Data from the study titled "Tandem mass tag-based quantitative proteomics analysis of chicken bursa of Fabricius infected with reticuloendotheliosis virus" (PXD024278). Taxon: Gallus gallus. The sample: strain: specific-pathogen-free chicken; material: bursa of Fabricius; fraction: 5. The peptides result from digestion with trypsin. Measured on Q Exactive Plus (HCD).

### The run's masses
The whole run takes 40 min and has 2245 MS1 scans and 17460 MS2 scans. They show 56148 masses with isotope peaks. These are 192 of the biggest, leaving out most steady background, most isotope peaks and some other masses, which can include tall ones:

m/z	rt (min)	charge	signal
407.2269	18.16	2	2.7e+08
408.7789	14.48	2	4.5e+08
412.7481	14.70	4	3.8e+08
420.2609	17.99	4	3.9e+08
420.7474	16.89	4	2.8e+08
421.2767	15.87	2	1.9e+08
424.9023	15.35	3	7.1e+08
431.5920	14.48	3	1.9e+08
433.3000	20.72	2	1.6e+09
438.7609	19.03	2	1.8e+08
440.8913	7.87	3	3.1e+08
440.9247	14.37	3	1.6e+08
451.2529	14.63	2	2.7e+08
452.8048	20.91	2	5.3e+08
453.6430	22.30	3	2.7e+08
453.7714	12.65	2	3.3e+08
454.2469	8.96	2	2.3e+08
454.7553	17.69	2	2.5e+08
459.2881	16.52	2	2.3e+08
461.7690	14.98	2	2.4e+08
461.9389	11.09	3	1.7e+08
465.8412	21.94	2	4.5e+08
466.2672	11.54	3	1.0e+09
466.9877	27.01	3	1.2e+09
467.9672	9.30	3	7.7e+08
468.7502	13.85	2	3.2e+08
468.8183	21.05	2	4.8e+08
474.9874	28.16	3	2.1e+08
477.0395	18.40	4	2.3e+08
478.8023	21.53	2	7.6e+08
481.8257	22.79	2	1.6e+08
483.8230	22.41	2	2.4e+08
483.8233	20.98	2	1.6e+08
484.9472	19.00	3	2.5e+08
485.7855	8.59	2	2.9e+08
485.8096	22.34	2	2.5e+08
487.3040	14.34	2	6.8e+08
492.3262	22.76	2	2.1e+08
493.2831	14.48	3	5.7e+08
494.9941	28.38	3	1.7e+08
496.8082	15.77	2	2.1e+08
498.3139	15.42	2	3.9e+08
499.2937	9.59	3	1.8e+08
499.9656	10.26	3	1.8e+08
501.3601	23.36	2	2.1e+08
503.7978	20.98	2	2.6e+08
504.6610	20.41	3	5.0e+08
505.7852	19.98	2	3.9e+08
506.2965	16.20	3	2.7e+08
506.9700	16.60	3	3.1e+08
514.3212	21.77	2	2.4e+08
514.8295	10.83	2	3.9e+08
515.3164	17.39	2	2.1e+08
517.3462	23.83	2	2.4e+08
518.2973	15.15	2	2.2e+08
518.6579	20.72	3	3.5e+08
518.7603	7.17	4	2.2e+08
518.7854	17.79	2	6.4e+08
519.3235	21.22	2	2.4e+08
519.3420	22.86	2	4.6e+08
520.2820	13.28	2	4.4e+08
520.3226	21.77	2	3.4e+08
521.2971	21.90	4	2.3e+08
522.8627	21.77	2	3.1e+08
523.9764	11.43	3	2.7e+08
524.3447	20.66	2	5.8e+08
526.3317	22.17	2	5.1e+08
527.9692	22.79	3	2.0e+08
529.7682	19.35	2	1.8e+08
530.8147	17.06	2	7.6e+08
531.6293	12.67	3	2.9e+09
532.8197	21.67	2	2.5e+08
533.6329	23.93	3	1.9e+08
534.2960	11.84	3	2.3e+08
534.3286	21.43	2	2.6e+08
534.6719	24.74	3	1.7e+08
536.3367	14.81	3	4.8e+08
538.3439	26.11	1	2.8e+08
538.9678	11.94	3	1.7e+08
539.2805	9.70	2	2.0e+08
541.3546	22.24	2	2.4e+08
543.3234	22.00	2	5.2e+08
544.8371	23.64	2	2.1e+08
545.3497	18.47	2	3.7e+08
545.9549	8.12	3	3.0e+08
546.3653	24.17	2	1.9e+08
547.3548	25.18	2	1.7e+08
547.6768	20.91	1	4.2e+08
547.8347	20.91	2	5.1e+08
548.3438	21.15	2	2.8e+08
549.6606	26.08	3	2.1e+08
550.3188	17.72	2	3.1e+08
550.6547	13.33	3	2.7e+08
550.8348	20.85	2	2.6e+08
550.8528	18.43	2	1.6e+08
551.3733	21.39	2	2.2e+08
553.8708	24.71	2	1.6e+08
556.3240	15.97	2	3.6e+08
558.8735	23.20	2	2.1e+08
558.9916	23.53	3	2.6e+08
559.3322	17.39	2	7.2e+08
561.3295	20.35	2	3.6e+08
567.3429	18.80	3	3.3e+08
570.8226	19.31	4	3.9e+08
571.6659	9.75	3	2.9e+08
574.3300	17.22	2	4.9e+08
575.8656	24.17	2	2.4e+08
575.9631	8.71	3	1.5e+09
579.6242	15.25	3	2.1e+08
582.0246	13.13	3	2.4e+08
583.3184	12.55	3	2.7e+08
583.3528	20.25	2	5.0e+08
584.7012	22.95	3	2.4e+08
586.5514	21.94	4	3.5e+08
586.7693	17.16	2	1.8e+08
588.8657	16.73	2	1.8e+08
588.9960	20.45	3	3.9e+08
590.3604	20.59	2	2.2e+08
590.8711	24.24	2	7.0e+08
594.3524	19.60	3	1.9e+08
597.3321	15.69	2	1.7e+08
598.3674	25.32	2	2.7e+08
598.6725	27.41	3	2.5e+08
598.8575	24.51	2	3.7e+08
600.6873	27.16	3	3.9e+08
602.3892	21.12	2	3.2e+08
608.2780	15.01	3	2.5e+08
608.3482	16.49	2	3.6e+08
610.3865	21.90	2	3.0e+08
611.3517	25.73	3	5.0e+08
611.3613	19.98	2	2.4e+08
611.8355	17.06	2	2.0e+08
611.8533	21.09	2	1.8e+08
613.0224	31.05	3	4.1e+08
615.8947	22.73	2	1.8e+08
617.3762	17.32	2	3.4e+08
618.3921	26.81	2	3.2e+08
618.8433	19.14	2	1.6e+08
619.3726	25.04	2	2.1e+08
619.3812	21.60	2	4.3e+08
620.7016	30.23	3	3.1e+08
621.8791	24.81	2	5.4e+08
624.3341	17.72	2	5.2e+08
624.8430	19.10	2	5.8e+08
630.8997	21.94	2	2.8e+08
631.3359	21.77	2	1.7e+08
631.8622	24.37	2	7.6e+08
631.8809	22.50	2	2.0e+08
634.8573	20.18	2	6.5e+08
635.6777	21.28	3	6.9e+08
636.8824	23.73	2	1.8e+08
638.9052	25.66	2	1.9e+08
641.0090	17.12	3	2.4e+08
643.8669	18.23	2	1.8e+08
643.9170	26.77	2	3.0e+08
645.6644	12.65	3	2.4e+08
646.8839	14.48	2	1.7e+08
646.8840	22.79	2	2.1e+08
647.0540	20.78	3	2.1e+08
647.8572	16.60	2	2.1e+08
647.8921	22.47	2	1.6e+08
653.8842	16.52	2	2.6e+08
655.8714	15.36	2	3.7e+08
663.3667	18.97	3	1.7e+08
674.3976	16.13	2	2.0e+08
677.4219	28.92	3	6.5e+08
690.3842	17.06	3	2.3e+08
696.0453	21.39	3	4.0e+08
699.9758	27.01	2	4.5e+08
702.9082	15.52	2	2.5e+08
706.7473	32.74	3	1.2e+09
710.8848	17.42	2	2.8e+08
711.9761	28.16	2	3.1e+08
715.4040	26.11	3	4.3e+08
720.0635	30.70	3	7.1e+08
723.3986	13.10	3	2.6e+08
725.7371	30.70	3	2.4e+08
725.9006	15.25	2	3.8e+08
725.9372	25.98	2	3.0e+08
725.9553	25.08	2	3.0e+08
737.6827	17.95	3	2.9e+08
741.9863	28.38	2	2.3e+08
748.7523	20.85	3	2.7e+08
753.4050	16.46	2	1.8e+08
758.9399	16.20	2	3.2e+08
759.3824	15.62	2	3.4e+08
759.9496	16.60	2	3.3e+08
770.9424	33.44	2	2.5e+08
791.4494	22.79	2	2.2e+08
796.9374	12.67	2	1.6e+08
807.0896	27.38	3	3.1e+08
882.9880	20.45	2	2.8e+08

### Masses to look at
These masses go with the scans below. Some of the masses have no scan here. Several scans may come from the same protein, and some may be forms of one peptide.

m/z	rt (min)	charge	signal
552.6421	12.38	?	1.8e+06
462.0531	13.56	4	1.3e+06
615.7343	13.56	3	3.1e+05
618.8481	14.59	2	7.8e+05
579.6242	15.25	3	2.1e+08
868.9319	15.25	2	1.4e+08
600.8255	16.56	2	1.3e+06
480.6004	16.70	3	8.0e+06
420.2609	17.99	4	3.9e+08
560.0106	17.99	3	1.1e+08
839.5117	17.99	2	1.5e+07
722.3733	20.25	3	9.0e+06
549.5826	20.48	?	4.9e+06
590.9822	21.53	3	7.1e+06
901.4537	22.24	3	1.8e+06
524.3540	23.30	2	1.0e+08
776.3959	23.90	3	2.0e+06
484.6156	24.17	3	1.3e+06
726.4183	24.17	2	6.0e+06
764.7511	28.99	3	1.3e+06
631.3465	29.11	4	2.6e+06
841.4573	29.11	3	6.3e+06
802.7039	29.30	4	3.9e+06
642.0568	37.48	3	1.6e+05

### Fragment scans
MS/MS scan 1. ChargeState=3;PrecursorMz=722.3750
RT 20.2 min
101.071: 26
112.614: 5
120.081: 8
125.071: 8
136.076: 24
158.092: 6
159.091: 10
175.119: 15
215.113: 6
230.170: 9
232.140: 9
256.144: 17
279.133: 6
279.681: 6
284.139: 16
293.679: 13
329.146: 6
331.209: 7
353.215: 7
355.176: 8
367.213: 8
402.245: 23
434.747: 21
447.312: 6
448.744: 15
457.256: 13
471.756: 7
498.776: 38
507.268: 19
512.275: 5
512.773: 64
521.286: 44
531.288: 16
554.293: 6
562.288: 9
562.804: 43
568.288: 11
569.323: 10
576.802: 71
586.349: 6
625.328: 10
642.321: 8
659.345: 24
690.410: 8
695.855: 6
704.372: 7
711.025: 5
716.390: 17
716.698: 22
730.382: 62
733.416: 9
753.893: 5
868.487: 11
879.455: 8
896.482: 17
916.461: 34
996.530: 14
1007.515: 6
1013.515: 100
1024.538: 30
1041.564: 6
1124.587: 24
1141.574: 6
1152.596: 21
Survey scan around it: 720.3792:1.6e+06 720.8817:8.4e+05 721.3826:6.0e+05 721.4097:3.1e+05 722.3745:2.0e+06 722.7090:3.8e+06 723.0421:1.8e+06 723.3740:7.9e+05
Candidate sequences: {"[+229.1629]-RAEFYQQPWAQEAVGR": "firm"}
Labelled peaks: 1013.52 = y9; 576.80 = b7++; 512.77 = b6++; 730.38 = y7; 916.46 = y8; 1024.54 = b6; 101.07 = immonium Q; 659.35 = y6; 136.08 = immonium Y; 402.25 = y4; 716.70 = precursor-NH3+++; 1152.60 = b7; 896.48 = b5; 716.39 = b4-NH3; 256.14 = internal PW-CO; 284.14 = internal PW; 531.29 = y5; 175.12 = y1; 448.74 = b5++; 293.68 = b3++; 868.49 = a5; 568.29 = b7-NH3++; 625.33 = b8++; 569.32 = b3-NH3; 159.09 = immonium W; 232.14 = y2; 733.42 = b4; 562.29 = y10-H2O++; 230.17 = whole tag; 879.46 = b5-NH3; 642.32 = y6-NH3; 367.21 = b4++; 120.08 = immonium F; 355.18 = internal PWA; 331.21 = y3; 1007.52 = b6-NH3; 158.09 = y1-NH3; 1141.57 = y10; 586.35 = b3; 215.11 = y2-NH3; 329.15 = internal AQE; 753.89 = b10++

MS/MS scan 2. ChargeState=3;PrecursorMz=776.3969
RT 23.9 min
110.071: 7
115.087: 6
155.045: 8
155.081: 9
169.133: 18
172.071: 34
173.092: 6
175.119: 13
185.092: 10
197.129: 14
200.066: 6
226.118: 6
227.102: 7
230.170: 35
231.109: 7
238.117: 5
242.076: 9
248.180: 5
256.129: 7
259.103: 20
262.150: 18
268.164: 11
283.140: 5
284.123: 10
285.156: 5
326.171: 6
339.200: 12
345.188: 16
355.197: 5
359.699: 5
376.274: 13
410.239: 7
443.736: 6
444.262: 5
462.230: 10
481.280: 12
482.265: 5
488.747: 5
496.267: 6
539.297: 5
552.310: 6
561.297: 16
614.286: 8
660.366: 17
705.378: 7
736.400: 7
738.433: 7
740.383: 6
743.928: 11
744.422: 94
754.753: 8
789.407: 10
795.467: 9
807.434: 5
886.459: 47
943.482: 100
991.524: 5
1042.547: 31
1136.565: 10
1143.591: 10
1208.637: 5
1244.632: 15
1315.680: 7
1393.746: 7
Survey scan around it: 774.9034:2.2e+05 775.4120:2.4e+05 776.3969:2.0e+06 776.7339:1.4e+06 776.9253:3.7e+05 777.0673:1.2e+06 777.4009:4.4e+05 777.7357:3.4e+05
Candidate sequences: {"NGSPVAAAAATTATTVGPEVVAESR": "firm"}
Labelled peaks: 943.48 = y9; 886.46 = y8; 172.07 = b2; 1042.55 = y10; 259.10 = b3; 262.15 = y2; 169.13 = internal PV-CO; 660.37 = y6; 561.30 = y5; 1244.63 = y12; 197.13 = internal PV; 175.12 = y1; 339.20 = internal PVAA; 268.16 = internal PVA; 1143.59 = y11; 284.12 = internal GPE; 462.23 = y4; 185.09 = internal SP; 789.41 = y7; 155.08 = internal GP; 242.08 = b3-NH3; 155.05 = b2-NH3; 227.10 = internal PE; 1315.68 = y13; 410.24 = internal PVAAA; 231.11 = a3; 326.17 = internal PEV; 443.74 = y8++; 173.09 = internal AT; 355.20 = internal SPVA; 285.16 = internal AAAA

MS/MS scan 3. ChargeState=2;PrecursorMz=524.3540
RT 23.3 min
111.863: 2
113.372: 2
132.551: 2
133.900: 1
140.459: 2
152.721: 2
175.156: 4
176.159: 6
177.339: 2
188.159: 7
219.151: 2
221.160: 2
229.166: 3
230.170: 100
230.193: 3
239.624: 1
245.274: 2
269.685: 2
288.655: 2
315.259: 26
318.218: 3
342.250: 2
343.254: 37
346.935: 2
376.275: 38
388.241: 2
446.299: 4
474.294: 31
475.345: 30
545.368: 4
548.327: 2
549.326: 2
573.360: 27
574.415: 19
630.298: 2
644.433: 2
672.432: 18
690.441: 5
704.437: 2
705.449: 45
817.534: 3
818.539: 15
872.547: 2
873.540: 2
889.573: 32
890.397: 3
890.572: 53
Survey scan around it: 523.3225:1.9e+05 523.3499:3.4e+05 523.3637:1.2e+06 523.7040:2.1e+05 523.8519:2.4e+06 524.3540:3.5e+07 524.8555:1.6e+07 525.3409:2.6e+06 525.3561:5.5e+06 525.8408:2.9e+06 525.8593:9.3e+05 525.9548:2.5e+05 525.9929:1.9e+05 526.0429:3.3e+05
Candidate sequences: unidentified

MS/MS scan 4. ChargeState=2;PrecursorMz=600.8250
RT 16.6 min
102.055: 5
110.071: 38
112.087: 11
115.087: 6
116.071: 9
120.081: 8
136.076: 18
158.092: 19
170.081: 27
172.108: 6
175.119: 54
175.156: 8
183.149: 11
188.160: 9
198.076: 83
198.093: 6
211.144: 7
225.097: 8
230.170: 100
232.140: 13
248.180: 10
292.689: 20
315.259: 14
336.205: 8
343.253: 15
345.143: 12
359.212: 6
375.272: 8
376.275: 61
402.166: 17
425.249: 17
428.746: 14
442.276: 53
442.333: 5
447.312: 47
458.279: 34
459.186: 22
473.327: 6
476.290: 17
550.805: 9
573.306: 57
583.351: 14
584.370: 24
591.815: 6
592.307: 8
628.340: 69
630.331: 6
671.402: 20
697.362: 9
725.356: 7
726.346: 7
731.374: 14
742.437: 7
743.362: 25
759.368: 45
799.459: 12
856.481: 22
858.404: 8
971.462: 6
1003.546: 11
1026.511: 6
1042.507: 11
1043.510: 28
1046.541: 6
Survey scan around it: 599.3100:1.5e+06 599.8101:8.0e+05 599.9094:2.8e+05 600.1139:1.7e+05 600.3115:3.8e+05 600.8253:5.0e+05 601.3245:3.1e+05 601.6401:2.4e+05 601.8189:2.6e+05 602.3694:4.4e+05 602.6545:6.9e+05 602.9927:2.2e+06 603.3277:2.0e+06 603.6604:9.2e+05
Candidate sequences: {"[+229.1629]-LDN[+0.9840]GEPLGR": "firm"}
Labelled peaks: 230.17 = whole tag; 628.34 = y6; 573.31 = b3; 175.12 = y1; 442.28 = y4; 759.37 = b5; 458.28 = b2; 743.36 = y7; 158.09 = y1-NH3; 425.25 = y4-NH3; 343.25 = b1; 731.37 = a5; 315.26 = a1; 232.14 = y2; 112.09 = immonium R-NH3; 858.40 = y8; 592.31 = precursor-NH3++; 725.36 = y7-H2O; 726.35 = y7-NH3; 591.82 = precursor-H2O++; 630.33 = b4; 102.06 = immonium E

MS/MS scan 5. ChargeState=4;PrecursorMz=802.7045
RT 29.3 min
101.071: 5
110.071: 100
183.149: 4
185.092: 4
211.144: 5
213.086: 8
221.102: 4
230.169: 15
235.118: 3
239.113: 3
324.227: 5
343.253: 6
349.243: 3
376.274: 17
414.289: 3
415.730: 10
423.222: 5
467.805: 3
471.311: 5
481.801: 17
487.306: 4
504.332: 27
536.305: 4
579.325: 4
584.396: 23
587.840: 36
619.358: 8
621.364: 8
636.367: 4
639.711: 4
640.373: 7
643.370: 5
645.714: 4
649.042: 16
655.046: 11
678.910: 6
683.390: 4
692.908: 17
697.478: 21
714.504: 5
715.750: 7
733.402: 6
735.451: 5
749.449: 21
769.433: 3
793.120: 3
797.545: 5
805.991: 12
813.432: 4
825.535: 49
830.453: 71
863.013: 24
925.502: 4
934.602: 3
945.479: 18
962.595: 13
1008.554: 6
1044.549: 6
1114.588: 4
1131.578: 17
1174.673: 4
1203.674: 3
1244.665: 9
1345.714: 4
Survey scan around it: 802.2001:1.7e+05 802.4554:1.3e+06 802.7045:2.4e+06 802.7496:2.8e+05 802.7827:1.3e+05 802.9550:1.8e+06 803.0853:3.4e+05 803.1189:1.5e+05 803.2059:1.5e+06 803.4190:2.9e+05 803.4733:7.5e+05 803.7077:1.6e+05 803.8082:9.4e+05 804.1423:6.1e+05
Candidate sequences: {"[+229.1629]-LAGLLQHPDPIIINHTISVDPNDQK[+229.1629] via the M+1 peak": "firm"}
Labelled peaks: 110.07 = immonium H; 830.45 = y5; 825.54 = b6; 587.84 = b9++; 504.33 = y2; 863.01 = b14++; 584.40 = b4; 697.48 = b5; 749.45 = b12++; 945.48 = y6; 1131.58 = y8; 481.80 = b7++; 692.91 = b11++; 376.27 = y1; 230.17 = whole tag; 962.60 = b7; 805.99 = b13++; 655.05 = b16+++; 415.73 = y5++; 1244.67 = y9; 213.09 = internal PD; 621.36 = b15+++; 619.36 = y3; 1044.55 = y7; 1008.55 = y16-NH3++; 343.25 = b1; 733.40 = y4; 211.14 = internal PI; 423.22 = internal PDPI; 471.31 = b3; 797.55 = a6; 101.07 = immonium Q; 324.23 = internal PII; 183.15 = internal PI-CO; 536.31 = internal PDPII; 487.31 = y2-NH3; 185.09 = internal PD-CO; 1174.67 = b9; 636.37 = b10++; 579.33 = b9-NH3++; 221.10 = internal HT-H2O; 1114.59 = y18-NH3++; 1345.71 = y10; 813.43 = y5-NH3; 934.60 = a7; 793.12 = b20+++; 414.29 = b2; 239.11 = internal HT; 235.12 = internal HP

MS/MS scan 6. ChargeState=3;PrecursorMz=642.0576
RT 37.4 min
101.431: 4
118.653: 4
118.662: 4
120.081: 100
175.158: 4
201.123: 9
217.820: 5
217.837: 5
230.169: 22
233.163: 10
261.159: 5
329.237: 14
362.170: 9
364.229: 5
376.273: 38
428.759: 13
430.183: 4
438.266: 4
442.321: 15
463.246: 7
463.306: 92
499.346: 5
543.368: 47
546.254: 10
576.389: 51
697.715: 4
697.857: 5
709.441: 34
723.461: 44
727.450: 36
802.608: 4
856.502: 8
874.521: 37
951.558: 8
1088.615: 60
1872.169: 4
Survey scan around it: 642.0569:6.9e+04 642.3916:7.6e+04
Candidate sequences: {"[+229.1629]-VITPSFVDIFISK[+229.1629]": "firm"}
Labelled peaks: 120.08 = immonium F; 463.31 = y2; 1088.62 = b8; 576.39 = y3; 543.37 = b3; 723.46 = y4; 376.27 = y1; 874.52 = b6; 727.45 = b5; 709.44 = b5-H2O; 230.17 = whole tag; 442.32 = b2; 329.24 = b1; 546.25 = internal PSFVD; 233.16 = internal IF-CO; 201.12 = internal IS; 362.17 = internal FVD; 856.50 = b6-H2O; 951.56 = y6; 261.16 = internal IF

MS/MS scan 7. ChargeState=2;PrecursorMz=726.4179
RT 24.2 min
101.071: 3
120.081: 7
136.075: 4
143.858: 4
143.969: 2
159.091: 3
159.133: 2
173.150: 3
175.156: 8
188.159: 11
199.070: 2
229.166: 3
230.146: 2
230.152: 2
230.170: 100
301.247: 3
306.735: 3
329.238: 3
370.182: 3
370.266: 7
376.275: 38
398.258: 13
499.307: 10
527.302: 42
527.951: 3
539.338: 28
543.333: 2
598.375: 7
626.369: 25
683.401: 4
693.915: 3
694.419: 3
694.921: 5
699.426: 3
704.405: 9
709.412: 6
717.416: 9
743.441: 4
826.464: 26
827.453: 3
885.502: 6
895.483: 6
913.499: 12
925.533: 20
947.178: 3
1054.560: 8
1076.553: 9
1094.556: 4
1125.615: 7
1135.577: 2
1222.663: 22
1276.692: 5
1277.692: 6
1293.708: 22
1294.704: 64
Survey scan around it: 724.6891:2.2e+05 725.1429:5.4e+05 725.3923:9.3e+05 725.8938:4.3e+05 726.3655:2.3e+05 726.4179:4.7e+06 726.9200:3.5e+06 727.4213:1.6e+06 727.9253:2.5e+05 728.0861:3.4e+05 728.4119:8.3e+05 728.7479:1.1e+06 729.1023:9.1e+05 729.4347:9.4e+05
Candidate sequences: {"[+229.1629]-PAEVTWYK[+229.1629]": "firm"}
Labelled peaks: 230.17 = whole tag; 527.30 = b3; 376.28 = y1; 539.34 = y2; 826.46 = y4; 626.37 = b4; 925.53 = y5; 398.26 = b2; 913.50 = b6; 499.31 = a3; 1076.55 = b7; 717.42 = precursor-H2O++; 370.27 = a2; 1125.62 = y7; 598.38 = a4; 895.48 = b6-H2O; 709.41 = b5-H2O; 885.50 = a6; 136.08 = immonium Y; 159.09 = immonium W

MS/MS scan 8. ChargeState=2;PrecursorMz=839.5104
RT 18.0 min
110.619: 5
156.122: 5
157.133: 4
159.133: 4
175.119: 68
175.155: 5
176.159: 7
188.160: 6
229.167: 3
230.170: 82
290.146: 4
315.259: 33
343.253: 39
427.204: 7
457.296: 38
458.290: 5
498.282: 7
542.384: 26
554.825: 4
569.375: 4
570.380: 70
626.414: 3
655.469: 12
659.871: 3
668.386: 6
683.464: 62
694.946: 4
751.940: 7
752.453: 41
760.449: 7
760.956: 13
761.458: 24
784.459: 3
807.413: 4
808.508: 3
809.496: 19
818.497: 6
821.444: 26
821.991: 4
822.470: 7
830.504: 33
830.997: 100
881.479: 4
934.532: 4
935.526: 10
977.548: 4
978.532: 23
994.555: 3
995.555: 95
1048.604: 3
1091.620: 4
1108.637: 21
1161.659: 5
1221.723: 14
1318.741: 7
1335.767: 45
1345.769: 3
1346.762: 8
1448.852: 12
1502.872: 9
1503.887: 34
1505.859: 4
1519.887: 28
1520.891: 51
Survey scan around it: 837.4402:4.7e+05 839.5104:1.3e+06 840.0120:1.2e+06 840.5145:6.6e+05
Candidate sequences: {"[+229.1629]-INLIPNK[+229.1629]HDR": "firm"}
Labelled peaks: 831.00 = precursor-NH3++; 995.56 = y6; 230.17 = whole tag; 570.38 = b3; 175.12 = y1; 683.46 = b4; 1335.77 = y9; 752.45 = b9++; 343.25 = b1; 457.30 = b2; 315.26 = a1; 830.50 = precursor-H2O++; 821.44 = internal PNK[+229.1629]HD; 542.38 = a3; 978.53 = y6-NH3; 1108.64 = y7; 1221.72 = y8; 655.47 = a4; 498.28 = y6++; 1318.74 = y9-NH3; 427.20 = y3; 668.39 = y9++; 290.15 = y2; 694.95 = b8++; 977.55 = y6-H2O; 881.48 = y5-NH3; 554.83 = y7++; 1091.62 = y7-NH3; 784.46 = y4; 659.87 = y9-NH3++; 626.41 = b7++

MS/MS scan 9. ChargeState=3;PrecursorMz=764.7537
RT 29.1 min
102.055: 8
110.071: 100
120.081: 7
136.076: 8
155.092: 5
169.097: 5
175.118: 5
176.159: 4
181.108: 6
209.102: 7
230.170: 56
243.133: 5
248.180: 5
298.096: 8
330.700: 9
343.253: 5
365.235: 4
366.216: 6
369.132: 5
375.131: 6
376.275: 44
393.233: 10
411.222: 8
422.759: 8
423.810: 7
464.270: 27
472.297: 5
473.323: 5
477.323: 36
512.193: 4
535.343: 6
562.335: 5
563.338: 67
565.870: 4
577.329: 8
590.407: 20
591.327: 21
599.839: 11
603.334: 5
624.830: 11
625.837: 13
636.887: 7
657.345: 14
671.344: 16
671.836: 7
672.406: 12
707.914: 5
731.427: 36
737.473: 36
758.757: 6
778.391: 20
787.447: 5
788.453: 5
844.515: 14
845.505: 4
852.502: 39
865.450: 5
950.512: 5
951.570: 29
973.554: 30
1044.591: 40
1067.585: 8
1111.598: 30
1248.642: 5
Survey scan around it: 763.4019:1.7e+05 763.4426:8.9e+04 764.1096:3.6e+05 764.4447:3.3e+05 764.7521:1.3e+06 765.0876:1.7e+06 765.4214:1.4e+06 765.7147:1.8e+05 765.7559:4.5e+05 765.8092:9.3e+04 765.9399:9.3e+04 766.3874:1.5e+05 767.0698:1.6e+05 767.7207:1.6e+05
Candidate sequences: {"[+229.1629]-YAVPALEAHC[+57.0215]VDFLTK[+229.1629]": "firm"}
Labelled peaks: 110.07 = immonium H; 563.34 = b3; 230.17 = whole tag; 376.28 = y1; 1044.59 = b8; 852.50 = y5; 731.43 = b5; 477.32 = y2; 737.47 = y4; 1111.60 = y7; 973.55 = b7; 951.57 = y6; 464.27 = b2; 591.33 = b9++; 778.39 = b12++; 590.41 = y3; 671.34 = b10++; 844.52 = b6; 624.83 = y8++; 393.23 = b1; 298.10 = internal HC[+57.0215]; 102.06 = immonium E; 411.22 = internal PALE; 136.08 = immonium Y; 209.10 = internal AH; 120.08 = immonium F; 181.11 = internal AH-CO; 535.34 = a3; 375.13 = internal C[+57.0215]VD; 243.13 = internal LE; 169.10 = internal PA; 369.13 = internal AHC[+57.0215]; 950.51 = y15++; 512.19 = internal HC[+57.0215]VD; 365.24 = a1

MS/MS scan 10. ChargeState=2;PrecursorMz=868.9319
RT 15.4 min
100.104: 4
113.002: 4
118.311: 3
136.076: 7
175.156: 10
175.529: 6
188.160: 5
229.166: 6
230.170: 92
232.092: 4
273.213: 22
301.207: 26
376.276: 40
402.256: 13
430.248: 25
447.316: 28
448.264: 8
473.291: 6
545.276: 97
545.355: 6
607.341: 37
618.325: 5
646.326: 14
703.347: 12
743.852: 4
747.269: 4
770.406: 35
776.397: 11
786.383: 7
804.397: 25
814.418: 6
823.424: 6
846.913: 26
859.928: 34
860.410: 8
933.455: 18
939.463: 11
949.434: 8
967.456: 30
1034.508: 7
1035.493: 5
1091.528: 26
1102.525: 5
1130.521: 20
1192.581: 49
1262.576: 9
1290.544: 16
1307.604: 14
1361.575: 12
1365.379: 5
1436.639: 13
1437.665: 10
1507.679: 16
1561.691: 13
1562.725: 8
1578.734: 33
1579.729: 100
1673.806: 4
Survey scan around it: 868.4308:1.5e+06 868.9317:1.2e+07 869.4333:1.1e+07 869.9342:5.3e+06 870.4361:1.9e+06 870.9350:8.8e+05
Candidate sequences: {"[+229.1629]-AEDTGTYYC[+57.0215]AK[+229.1629]": "firm"}
Labelled peaks: 545.28 = b3; 230.17 = whole tag; 1192.58 = y8; 376.28 = y1; 607.34 = y3; 770.41 = y4; 859.93 = precursor-H2O++; 967.46 = b7; 447.32 = y2; 1091.53 = y7; 301.21 = b1; 430.25 = b2; 804.40 = b6; 273.21 = a1; 1130.52 = b8; 933.46 = y5; 1290.54 = b9; 1307.60 = y9; 646.33 = b4; 402.26 = a2; 1436.64 = y10; 1361.58 = b10; 703.35 = b5; 776.40 = a6; 939.46 = a7; 949.43 = b7-H2O; 860.41 = precursor-NH3++; 136.08 = immonium Y; 786.38 = b6-H2O; 1034.51 = y6; 1102.53 = a8; 618.33 = a4

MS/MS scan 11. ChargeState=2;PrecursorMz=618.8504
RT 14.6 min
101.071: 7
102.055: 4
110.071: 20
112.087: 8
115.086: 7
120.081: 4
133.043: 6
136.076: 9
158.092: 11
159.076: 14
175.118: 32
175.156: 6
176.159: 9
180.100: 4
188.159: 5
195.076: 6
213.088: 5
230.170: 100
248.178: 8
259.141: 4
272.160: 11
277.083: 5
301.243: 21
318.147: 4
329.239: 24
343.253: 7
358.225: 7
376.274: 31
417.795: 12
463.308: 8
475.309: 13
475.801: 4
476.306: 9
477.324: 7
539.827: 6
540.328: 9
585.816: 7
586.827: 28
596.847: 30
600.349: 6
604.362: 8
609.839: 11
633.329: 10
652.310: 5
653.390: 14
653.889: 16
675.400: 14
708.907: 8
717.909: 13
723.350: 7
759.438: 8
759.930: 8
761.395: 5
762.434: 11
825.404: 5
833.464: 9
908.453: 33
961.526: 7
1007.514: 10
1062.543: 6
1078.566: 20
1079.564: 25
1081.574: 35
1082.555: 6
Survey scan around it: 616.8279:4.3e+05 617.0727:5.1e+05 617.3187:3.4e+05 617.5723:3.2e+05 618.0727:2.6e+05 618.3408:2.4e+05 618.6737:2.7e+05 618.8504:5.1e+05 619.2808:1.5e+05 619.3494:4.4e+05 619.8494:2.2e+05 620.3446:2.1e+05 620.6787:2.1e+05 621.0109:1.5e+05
Candidate sequences: {"[+229.1629]-VFQASAQTR": "firm"}
Labelled peaks: 230.17 = whole tag; 908.45 = y8; 175.12 = y1; 329.24 = b1; 301.24 = a1; 675.40 = b4; 609.84 = precursor-H2O++; 158.09 = y1-NH3; 762.43 = b5; 633.33 = y6; 476.31 = b2; 833.46 = b6; 112.09 = immonium R-NH3; 604.36 = b3; 961.53 = b7; 101.07 = immonium Q; 761.40 = y7; 259.14 = y2-NH3; 120.08 = immonium F

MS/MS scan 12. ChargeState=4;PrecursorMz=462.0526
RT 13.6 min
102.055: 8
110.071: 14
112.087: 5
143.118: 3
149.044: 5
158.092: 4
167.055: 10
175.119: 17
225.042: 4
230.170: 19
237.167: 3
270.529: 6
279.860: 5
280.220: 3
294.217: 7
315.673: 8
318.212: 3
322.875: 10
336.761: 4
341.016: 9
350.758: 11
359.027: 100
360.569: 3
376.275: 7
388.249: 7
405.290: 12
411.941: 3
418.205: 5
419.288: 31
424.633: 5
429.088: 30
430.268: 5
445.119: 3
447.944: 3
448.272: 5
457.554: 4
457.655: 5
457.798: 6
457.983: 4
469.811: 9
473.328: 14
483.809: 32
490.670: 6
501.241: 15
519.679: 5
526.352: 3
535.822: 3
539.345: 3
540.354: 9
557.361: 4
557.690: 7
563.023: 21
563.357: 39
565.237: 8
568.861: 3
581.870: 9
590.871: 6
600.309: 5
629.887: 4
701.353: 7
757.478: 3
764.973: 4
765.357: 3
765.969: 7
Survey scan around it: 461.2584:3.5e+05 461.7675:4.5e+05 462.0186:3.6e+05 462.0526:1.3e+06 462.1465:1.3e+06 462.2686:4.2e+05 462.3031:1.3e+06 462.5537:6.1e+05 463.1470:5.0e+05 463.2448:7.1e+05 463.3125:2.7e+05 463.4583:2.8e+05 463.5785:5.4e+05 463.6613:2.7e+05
Candidate sequences: {"[+229.1629]-K[+229.1629]VEK[+229.1629]VVVSNR": "good"}
Labelled peaks: 230.17 = whole tag; 175.12 = y1; 102.06 = immonium E; 557.69 = b9+++; 294.22 = b1++; 490.67 = b7+++; 457.80 = precursor-NH3++++; 424.63 = b5+++; 519.68 = b8+++; 457.66 = b6+++; 112.09 = immonium R-NH3; 457.55 = precursor-H2O++++; 158.09 = y1-NH3; 629.89 = y9++

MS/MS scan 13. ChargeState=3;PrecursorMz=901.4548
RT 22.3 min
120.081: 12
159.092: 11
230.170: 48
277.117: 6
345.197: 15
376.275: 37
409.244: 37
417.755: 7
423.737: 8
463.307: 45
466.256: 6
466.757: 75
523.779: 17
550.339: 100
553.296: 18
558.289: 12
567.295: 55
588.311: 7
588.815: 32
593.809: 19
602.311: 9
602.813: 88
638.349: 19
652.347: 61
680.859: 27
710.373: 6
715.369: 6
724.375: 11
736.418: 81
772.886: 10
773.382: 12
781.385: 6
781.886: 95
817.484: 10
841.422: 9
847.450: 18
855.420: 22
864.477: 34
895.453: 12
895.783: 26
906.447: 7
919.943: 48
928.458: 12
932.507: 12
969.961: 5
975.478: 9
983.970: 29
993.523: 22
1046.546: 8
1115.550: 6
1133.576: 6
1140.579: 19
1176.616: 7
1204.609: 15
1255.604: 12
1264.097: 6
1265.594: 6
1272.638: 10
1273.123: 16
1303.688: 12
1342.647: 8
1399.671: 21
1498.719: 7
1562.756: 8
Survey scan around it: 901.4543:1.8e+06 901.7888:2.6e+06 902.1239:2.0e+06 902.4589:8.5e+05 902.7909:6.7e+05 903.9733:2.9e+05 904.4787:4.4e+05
Candidate sequences: {"[+229.1629]-DK[+229.1629]DDNSAVGSDFEQWSSK[+229.1629]": "firm"}
Labelled peaks: 550.34 = y3; 781.89 = b11++; 602.81 = b7++; 736.42 = y4; 466.76 = b4++; 652.35 = b8++; 567.30 = b6++; 230.17 = whole tag; 919.94 = b13++; 463.31 = y2; 376.28 = y1; 409.24 = b3++; 864.48 = y5; 983.97 = b14++; 680.86 = b9++; 895.78 = precursor-NH3+++; 855.42 = b12++; 993.52 = y6; 1399.67 = y10; 593.81 = b7-H2O++; 1140.58 = y7; 847.45 = y5-NH3; 523.78 = b5++; 345.20 = b1; 1204.61 = b7; 932.51 = b4; 1303.69 = b8; 895.45 = precursor-H2O+++; 558.29 = b6-H2O++; 773.38 = b11-H2O++ isotope; 120.08 = immonium F; 1255.60 = y8; 159.09 = immonium W; 724.38 = b10++; 772.89 = b11-H2O++; 817.48 = b3; 1342.65 = y9; 1046.55 = b5; 423.74 = y5-H2O++; 1562.76 = b11; 1176.62 = a7; 277.12 = internal FE; 715.37 = b10-H2O++; 1133.58 = b6

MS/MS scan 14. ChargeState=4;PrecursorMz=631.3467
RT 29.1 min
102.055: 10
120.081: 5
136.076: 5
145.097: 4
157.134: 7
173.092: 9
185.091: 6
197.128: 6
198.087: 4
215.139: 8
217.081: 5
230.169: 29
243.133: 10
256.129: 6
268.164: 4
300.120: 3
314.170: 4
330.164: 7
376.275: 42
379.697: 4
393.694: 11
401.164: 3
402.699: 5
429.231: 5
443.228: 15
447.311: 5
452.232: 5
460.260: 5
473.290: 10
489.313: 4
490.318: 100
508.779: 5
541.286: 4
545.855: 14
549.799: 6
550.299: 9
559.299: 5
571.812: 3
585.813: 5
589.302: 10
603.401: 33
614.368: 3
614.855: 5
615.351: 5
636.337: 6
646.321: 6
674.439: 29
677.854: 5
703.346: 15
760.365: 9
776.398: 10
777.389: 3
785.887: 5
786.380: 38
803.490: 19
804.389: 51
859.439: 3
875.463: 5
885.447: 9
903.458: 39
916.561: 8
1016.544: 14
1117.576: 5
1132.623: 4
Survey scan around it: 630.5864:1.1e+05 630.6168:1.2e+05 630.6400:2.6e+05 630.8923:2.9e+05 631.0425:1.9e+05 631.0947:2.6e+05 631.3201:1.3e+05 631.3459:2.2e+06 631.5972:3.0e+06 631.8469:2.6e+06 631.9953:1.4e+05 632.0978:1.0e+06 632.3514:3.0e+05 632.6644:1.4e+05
Candidate sequences: {"[+229.1629]-ETEGGTVLTATTSELEAINK[+229.1629]": "firm"}
Labelled peaks: 490.32 = y2; 804.39 = b6; 376.28 = y1; 903.46 = b7; 786.38 = b6-H2O; 603.40 = y3; 230.17 = whole tag; 674.44 = y4; 803.49 = y5; 703.35 = b5; 1016.54 = b8; 243.13 = internal EL; 776.40 = a6; 102.06 = immonium E; 589.30 = b3; 473.29 = y2-NH3; 173.09 = internal TA; 885.45 = b7-H2O; 916.56 = y6; 215.14 = internal LT; 330.16 = internal SEL; 197.13 = internal LT-H2O; 646.32 = b4; 460.26 = b2; 217.08 = internal SE; 875.46 = a7; 145.10 = internal TA-CO; 314.17 = internal LEA

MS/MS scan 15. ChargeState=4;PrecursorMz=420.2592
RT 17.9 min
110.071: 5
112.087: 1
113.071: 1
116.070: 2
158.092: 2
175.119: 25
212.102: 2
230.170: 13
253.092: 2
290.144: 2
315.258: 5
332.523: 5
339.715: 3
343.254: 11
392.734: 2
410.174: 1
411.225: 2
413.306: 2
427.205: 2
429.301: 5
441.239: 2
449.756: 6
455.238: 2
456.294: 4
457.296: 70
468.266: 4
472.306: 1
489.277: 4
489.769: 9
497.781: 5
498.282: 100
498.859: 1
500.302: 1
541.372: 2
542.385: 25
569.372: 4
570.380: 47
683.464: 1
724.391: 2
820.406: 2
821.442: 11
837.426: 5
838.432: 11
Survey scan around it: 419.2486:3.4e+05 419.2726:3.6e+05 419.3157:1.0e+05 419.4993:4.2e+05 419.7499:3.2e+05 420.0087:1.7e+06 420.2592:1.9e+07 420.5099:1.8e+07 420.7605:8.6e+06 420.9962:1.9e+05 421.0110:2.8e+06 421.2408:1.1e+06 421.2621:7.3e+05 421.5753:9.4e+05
The same neutral mass as scan 8, in a different charge state and at about the same time. Recurring here: that scan's b1, b2, b3, b4, y1, y2, y3 and y6++.
Candidate sequences: {"[+229.1629]-INLIPNK[+229.1629]HDR": "firm"}
Labelled peaks: 498.28 = y6++; 457.30 = b2; 570.38 = b3; 175.12 = y1; 542.39 = a3; 230.17 = whole tag; 343.25 = b1; 821.44 = internal PNK[+229.1629]HD; 489.77 = y6-NH3++; 449.76 = y5++; 110.07 = immonium H; 429.30 = a2; 315.26 = a1; 332.52 = y6+++; 489.28 = y6-H2O++; 392.73 = y4++; 441.24 = y5-NH3++; 427.21 = y3; 158.09 = y1-NH3; 724.39 = internal NK[+229.1629]HD; 212.10 = internal PN; 253.09 = internal HD; 290.14 = y2; 683.46 = b4; 410.17 = y3-NH3; 472.31 = internal NK[+229.1629]; 112.09 = immonium R-NH3

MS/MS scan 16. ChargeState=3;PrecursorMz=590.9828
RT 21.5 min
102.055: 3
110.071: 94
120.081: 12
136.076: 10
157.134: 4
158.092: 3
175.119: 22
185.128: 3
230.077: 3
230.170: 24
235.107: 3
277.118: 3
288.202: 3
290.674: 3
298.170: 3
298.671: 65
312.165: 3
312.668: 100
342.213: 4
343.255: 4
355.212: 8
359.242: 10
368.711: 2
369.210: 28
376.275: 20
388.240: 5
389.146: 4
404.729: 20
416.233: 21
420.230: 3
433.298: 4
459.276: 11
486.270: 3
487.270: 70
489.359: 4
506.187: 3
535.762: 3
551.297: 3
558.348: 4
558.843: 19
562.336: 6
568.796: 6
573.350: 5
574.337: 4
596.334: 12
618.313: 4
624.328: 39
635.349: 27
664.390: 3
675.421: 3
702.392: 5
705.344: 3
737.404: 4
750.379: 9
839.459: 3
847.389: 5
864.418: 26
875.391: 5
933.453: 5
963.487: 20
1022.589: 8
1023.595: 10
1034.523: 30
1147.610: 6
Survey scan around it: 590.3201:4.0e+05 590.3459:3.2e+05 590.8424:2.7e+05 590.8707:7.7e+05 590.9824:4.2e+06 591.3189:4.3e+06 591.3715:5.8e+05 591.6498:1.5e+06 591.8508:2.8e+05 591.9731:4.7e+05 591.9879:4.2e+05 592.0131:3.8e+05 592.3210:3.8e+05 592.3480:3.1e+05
Candidate sequences: {"[+229.1629]-GEAHLAVNDFELAR": "firm"}
Labelled peaks: 312.67 = b4++; 110.07 = immonium H; 487.27 = b3; 624.33 = b4; 1034.52 = y9; 369.21 = b5++; 635.35 = y5; 864.42 = y7; 230.17 = whole tag; 175.12 = y1; 416.23 = b2; 404.73 = b6++; 963.49 = y8; 120.08 = immonium F; 596.33 = a4; 459.28 = a3; 359.24 = y3; 750.38 = y6; 1147.61 = y10; 568.80 = b9++; 847.39 = y7-NH3; 388.24 = a2; 342.21 = y3-NH3; 157.13 = internal LA-CO; 185.13 = internal LA; 506.19 = internal NDFE; 158.09 = y1-NH3; 102.06 = immonium E; 277.12 = internal FE; 230.08 = internal ND

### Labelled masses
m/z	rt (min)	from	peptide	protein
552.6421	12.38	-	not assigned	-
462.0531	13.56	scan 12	[+229.1629]-K[+229.1629]VEK[+229.1629]VVVSNR	HSP90AA1
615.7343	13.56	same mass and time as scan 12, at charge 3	[+229.1629]-K[+229.1629]VEK[+229.1629]VVVSNR	HSP90AA1
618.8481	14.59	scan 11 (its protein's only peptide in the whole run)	[+229.1629]-VFQASAQTR	MLF1 (rests on one peptide)
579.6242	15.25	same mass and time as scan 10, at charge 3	[+229.1629]-AEDTGTYYC[+57.0215]AK[+229.1629]	Ig-like domain-containing protein (A0A8V0XEJ0)
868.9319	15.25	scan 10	[+229.1629]-AEDTGTYYC[+57.0215]AK[+229.1629]	Ig-like domain-containing protein (A0A8V0XEJ0)
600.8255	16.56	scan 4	[+229.1629]-LDN[+0.9840]GEPLGR	HSP90AA1
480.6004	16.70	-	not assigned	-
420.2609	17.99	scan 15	[+229.1629]-INLIPNK[+229.1629]HDR	HSP90AA1
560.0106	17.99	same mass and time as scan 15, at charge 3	[+229.1629]-INLIPNK[+229.1629]HDR	HSP90AA1
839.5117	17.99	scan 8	[+229.1629]-INLIPNK[+229.1629]HDR	HSP90AA1
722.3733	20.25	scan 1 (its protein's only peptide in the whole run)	[+229.1629]-RAEFYQQPWAQEAVGR	SMARCD2 (rests on one peptide)
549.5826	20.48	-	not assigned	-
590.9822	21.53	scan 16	[+229.1629]-GEAHLAVNDFELAR	FKBP4
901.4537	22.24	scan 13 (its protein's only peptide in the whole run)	[+229.1629]-DK[+229.1629]DDNSAVGSDFEQWSSK[+229.1629]	C16orf62 (rests on one peptide)
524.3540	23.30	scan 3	not assigned	-
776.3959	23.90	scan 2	NGSPVAAAAATTATTVGPEVVAESR	Ig-like domain-containing protein (A0A8V0XEJ0)
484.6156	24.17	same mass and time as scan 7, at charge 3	[+229.1629]-PAEVTWYK[+229.1629]	Ig-like domain-containing protein (A0A8V0XEJ0)
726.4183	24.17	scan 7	[+229.1629]-PAEVTWYK[+229.1629]	Ig-like domain-containing protein (A0A8V0XEJ0)
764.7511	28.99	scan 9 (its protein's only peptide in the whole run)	[+229.1629]-YAVPALEAHC[+57.0215]VDFLTK[+229.1629]	BTBD1 (rests on one peptide)
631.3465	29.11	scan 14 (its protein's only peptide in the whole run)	[+229.1629]-ETEGGTVLTATTSELEAINK[+229.1629]	SMC3 (rests on one peptide)
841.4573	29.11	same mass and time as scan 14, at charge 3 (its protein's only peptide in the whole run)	[+229.1629]-ETEGGTVLTATTSELEAINK[+229.1629]	SMC3 (rests on one peptide)
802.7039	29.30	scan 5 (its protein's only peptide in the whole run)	[+229.1629]-LAGLLQHPDPIIINHTISVDPNDQK[+229.1629] via the M+1 peak	SMARCD2 (rests on one peptide)
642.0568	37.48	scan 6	[+229.1629]-VITPSFVDIFISK[+229.1629]	Ig-like domain-containing protein (A0A8V0XEJ0)

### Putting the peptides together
- Scans 1 and 5: 2 peptides of SWI/SNF related BAF chromatin remodeling complex subunit D2 (SMARCD2, A0A8V1A5P7). These scans cover residues 404-428 and 521-536 of its 558 residues.
- Scans 2, 6, 7 and 10: 4 peptides of Ig-like domain-containing protein (A0A8V0XEJ0). These scans cover residues 38-48, 210-242 and 287-299 of its 569 residues.
- Scans 4, 8, 12 and 15: 3 peptides of Heat shock protein HSP 90-alpha (HSP90AA1, P11501). These scans cover residues 77-86, 173-181 and 578-587 of its 728 residues.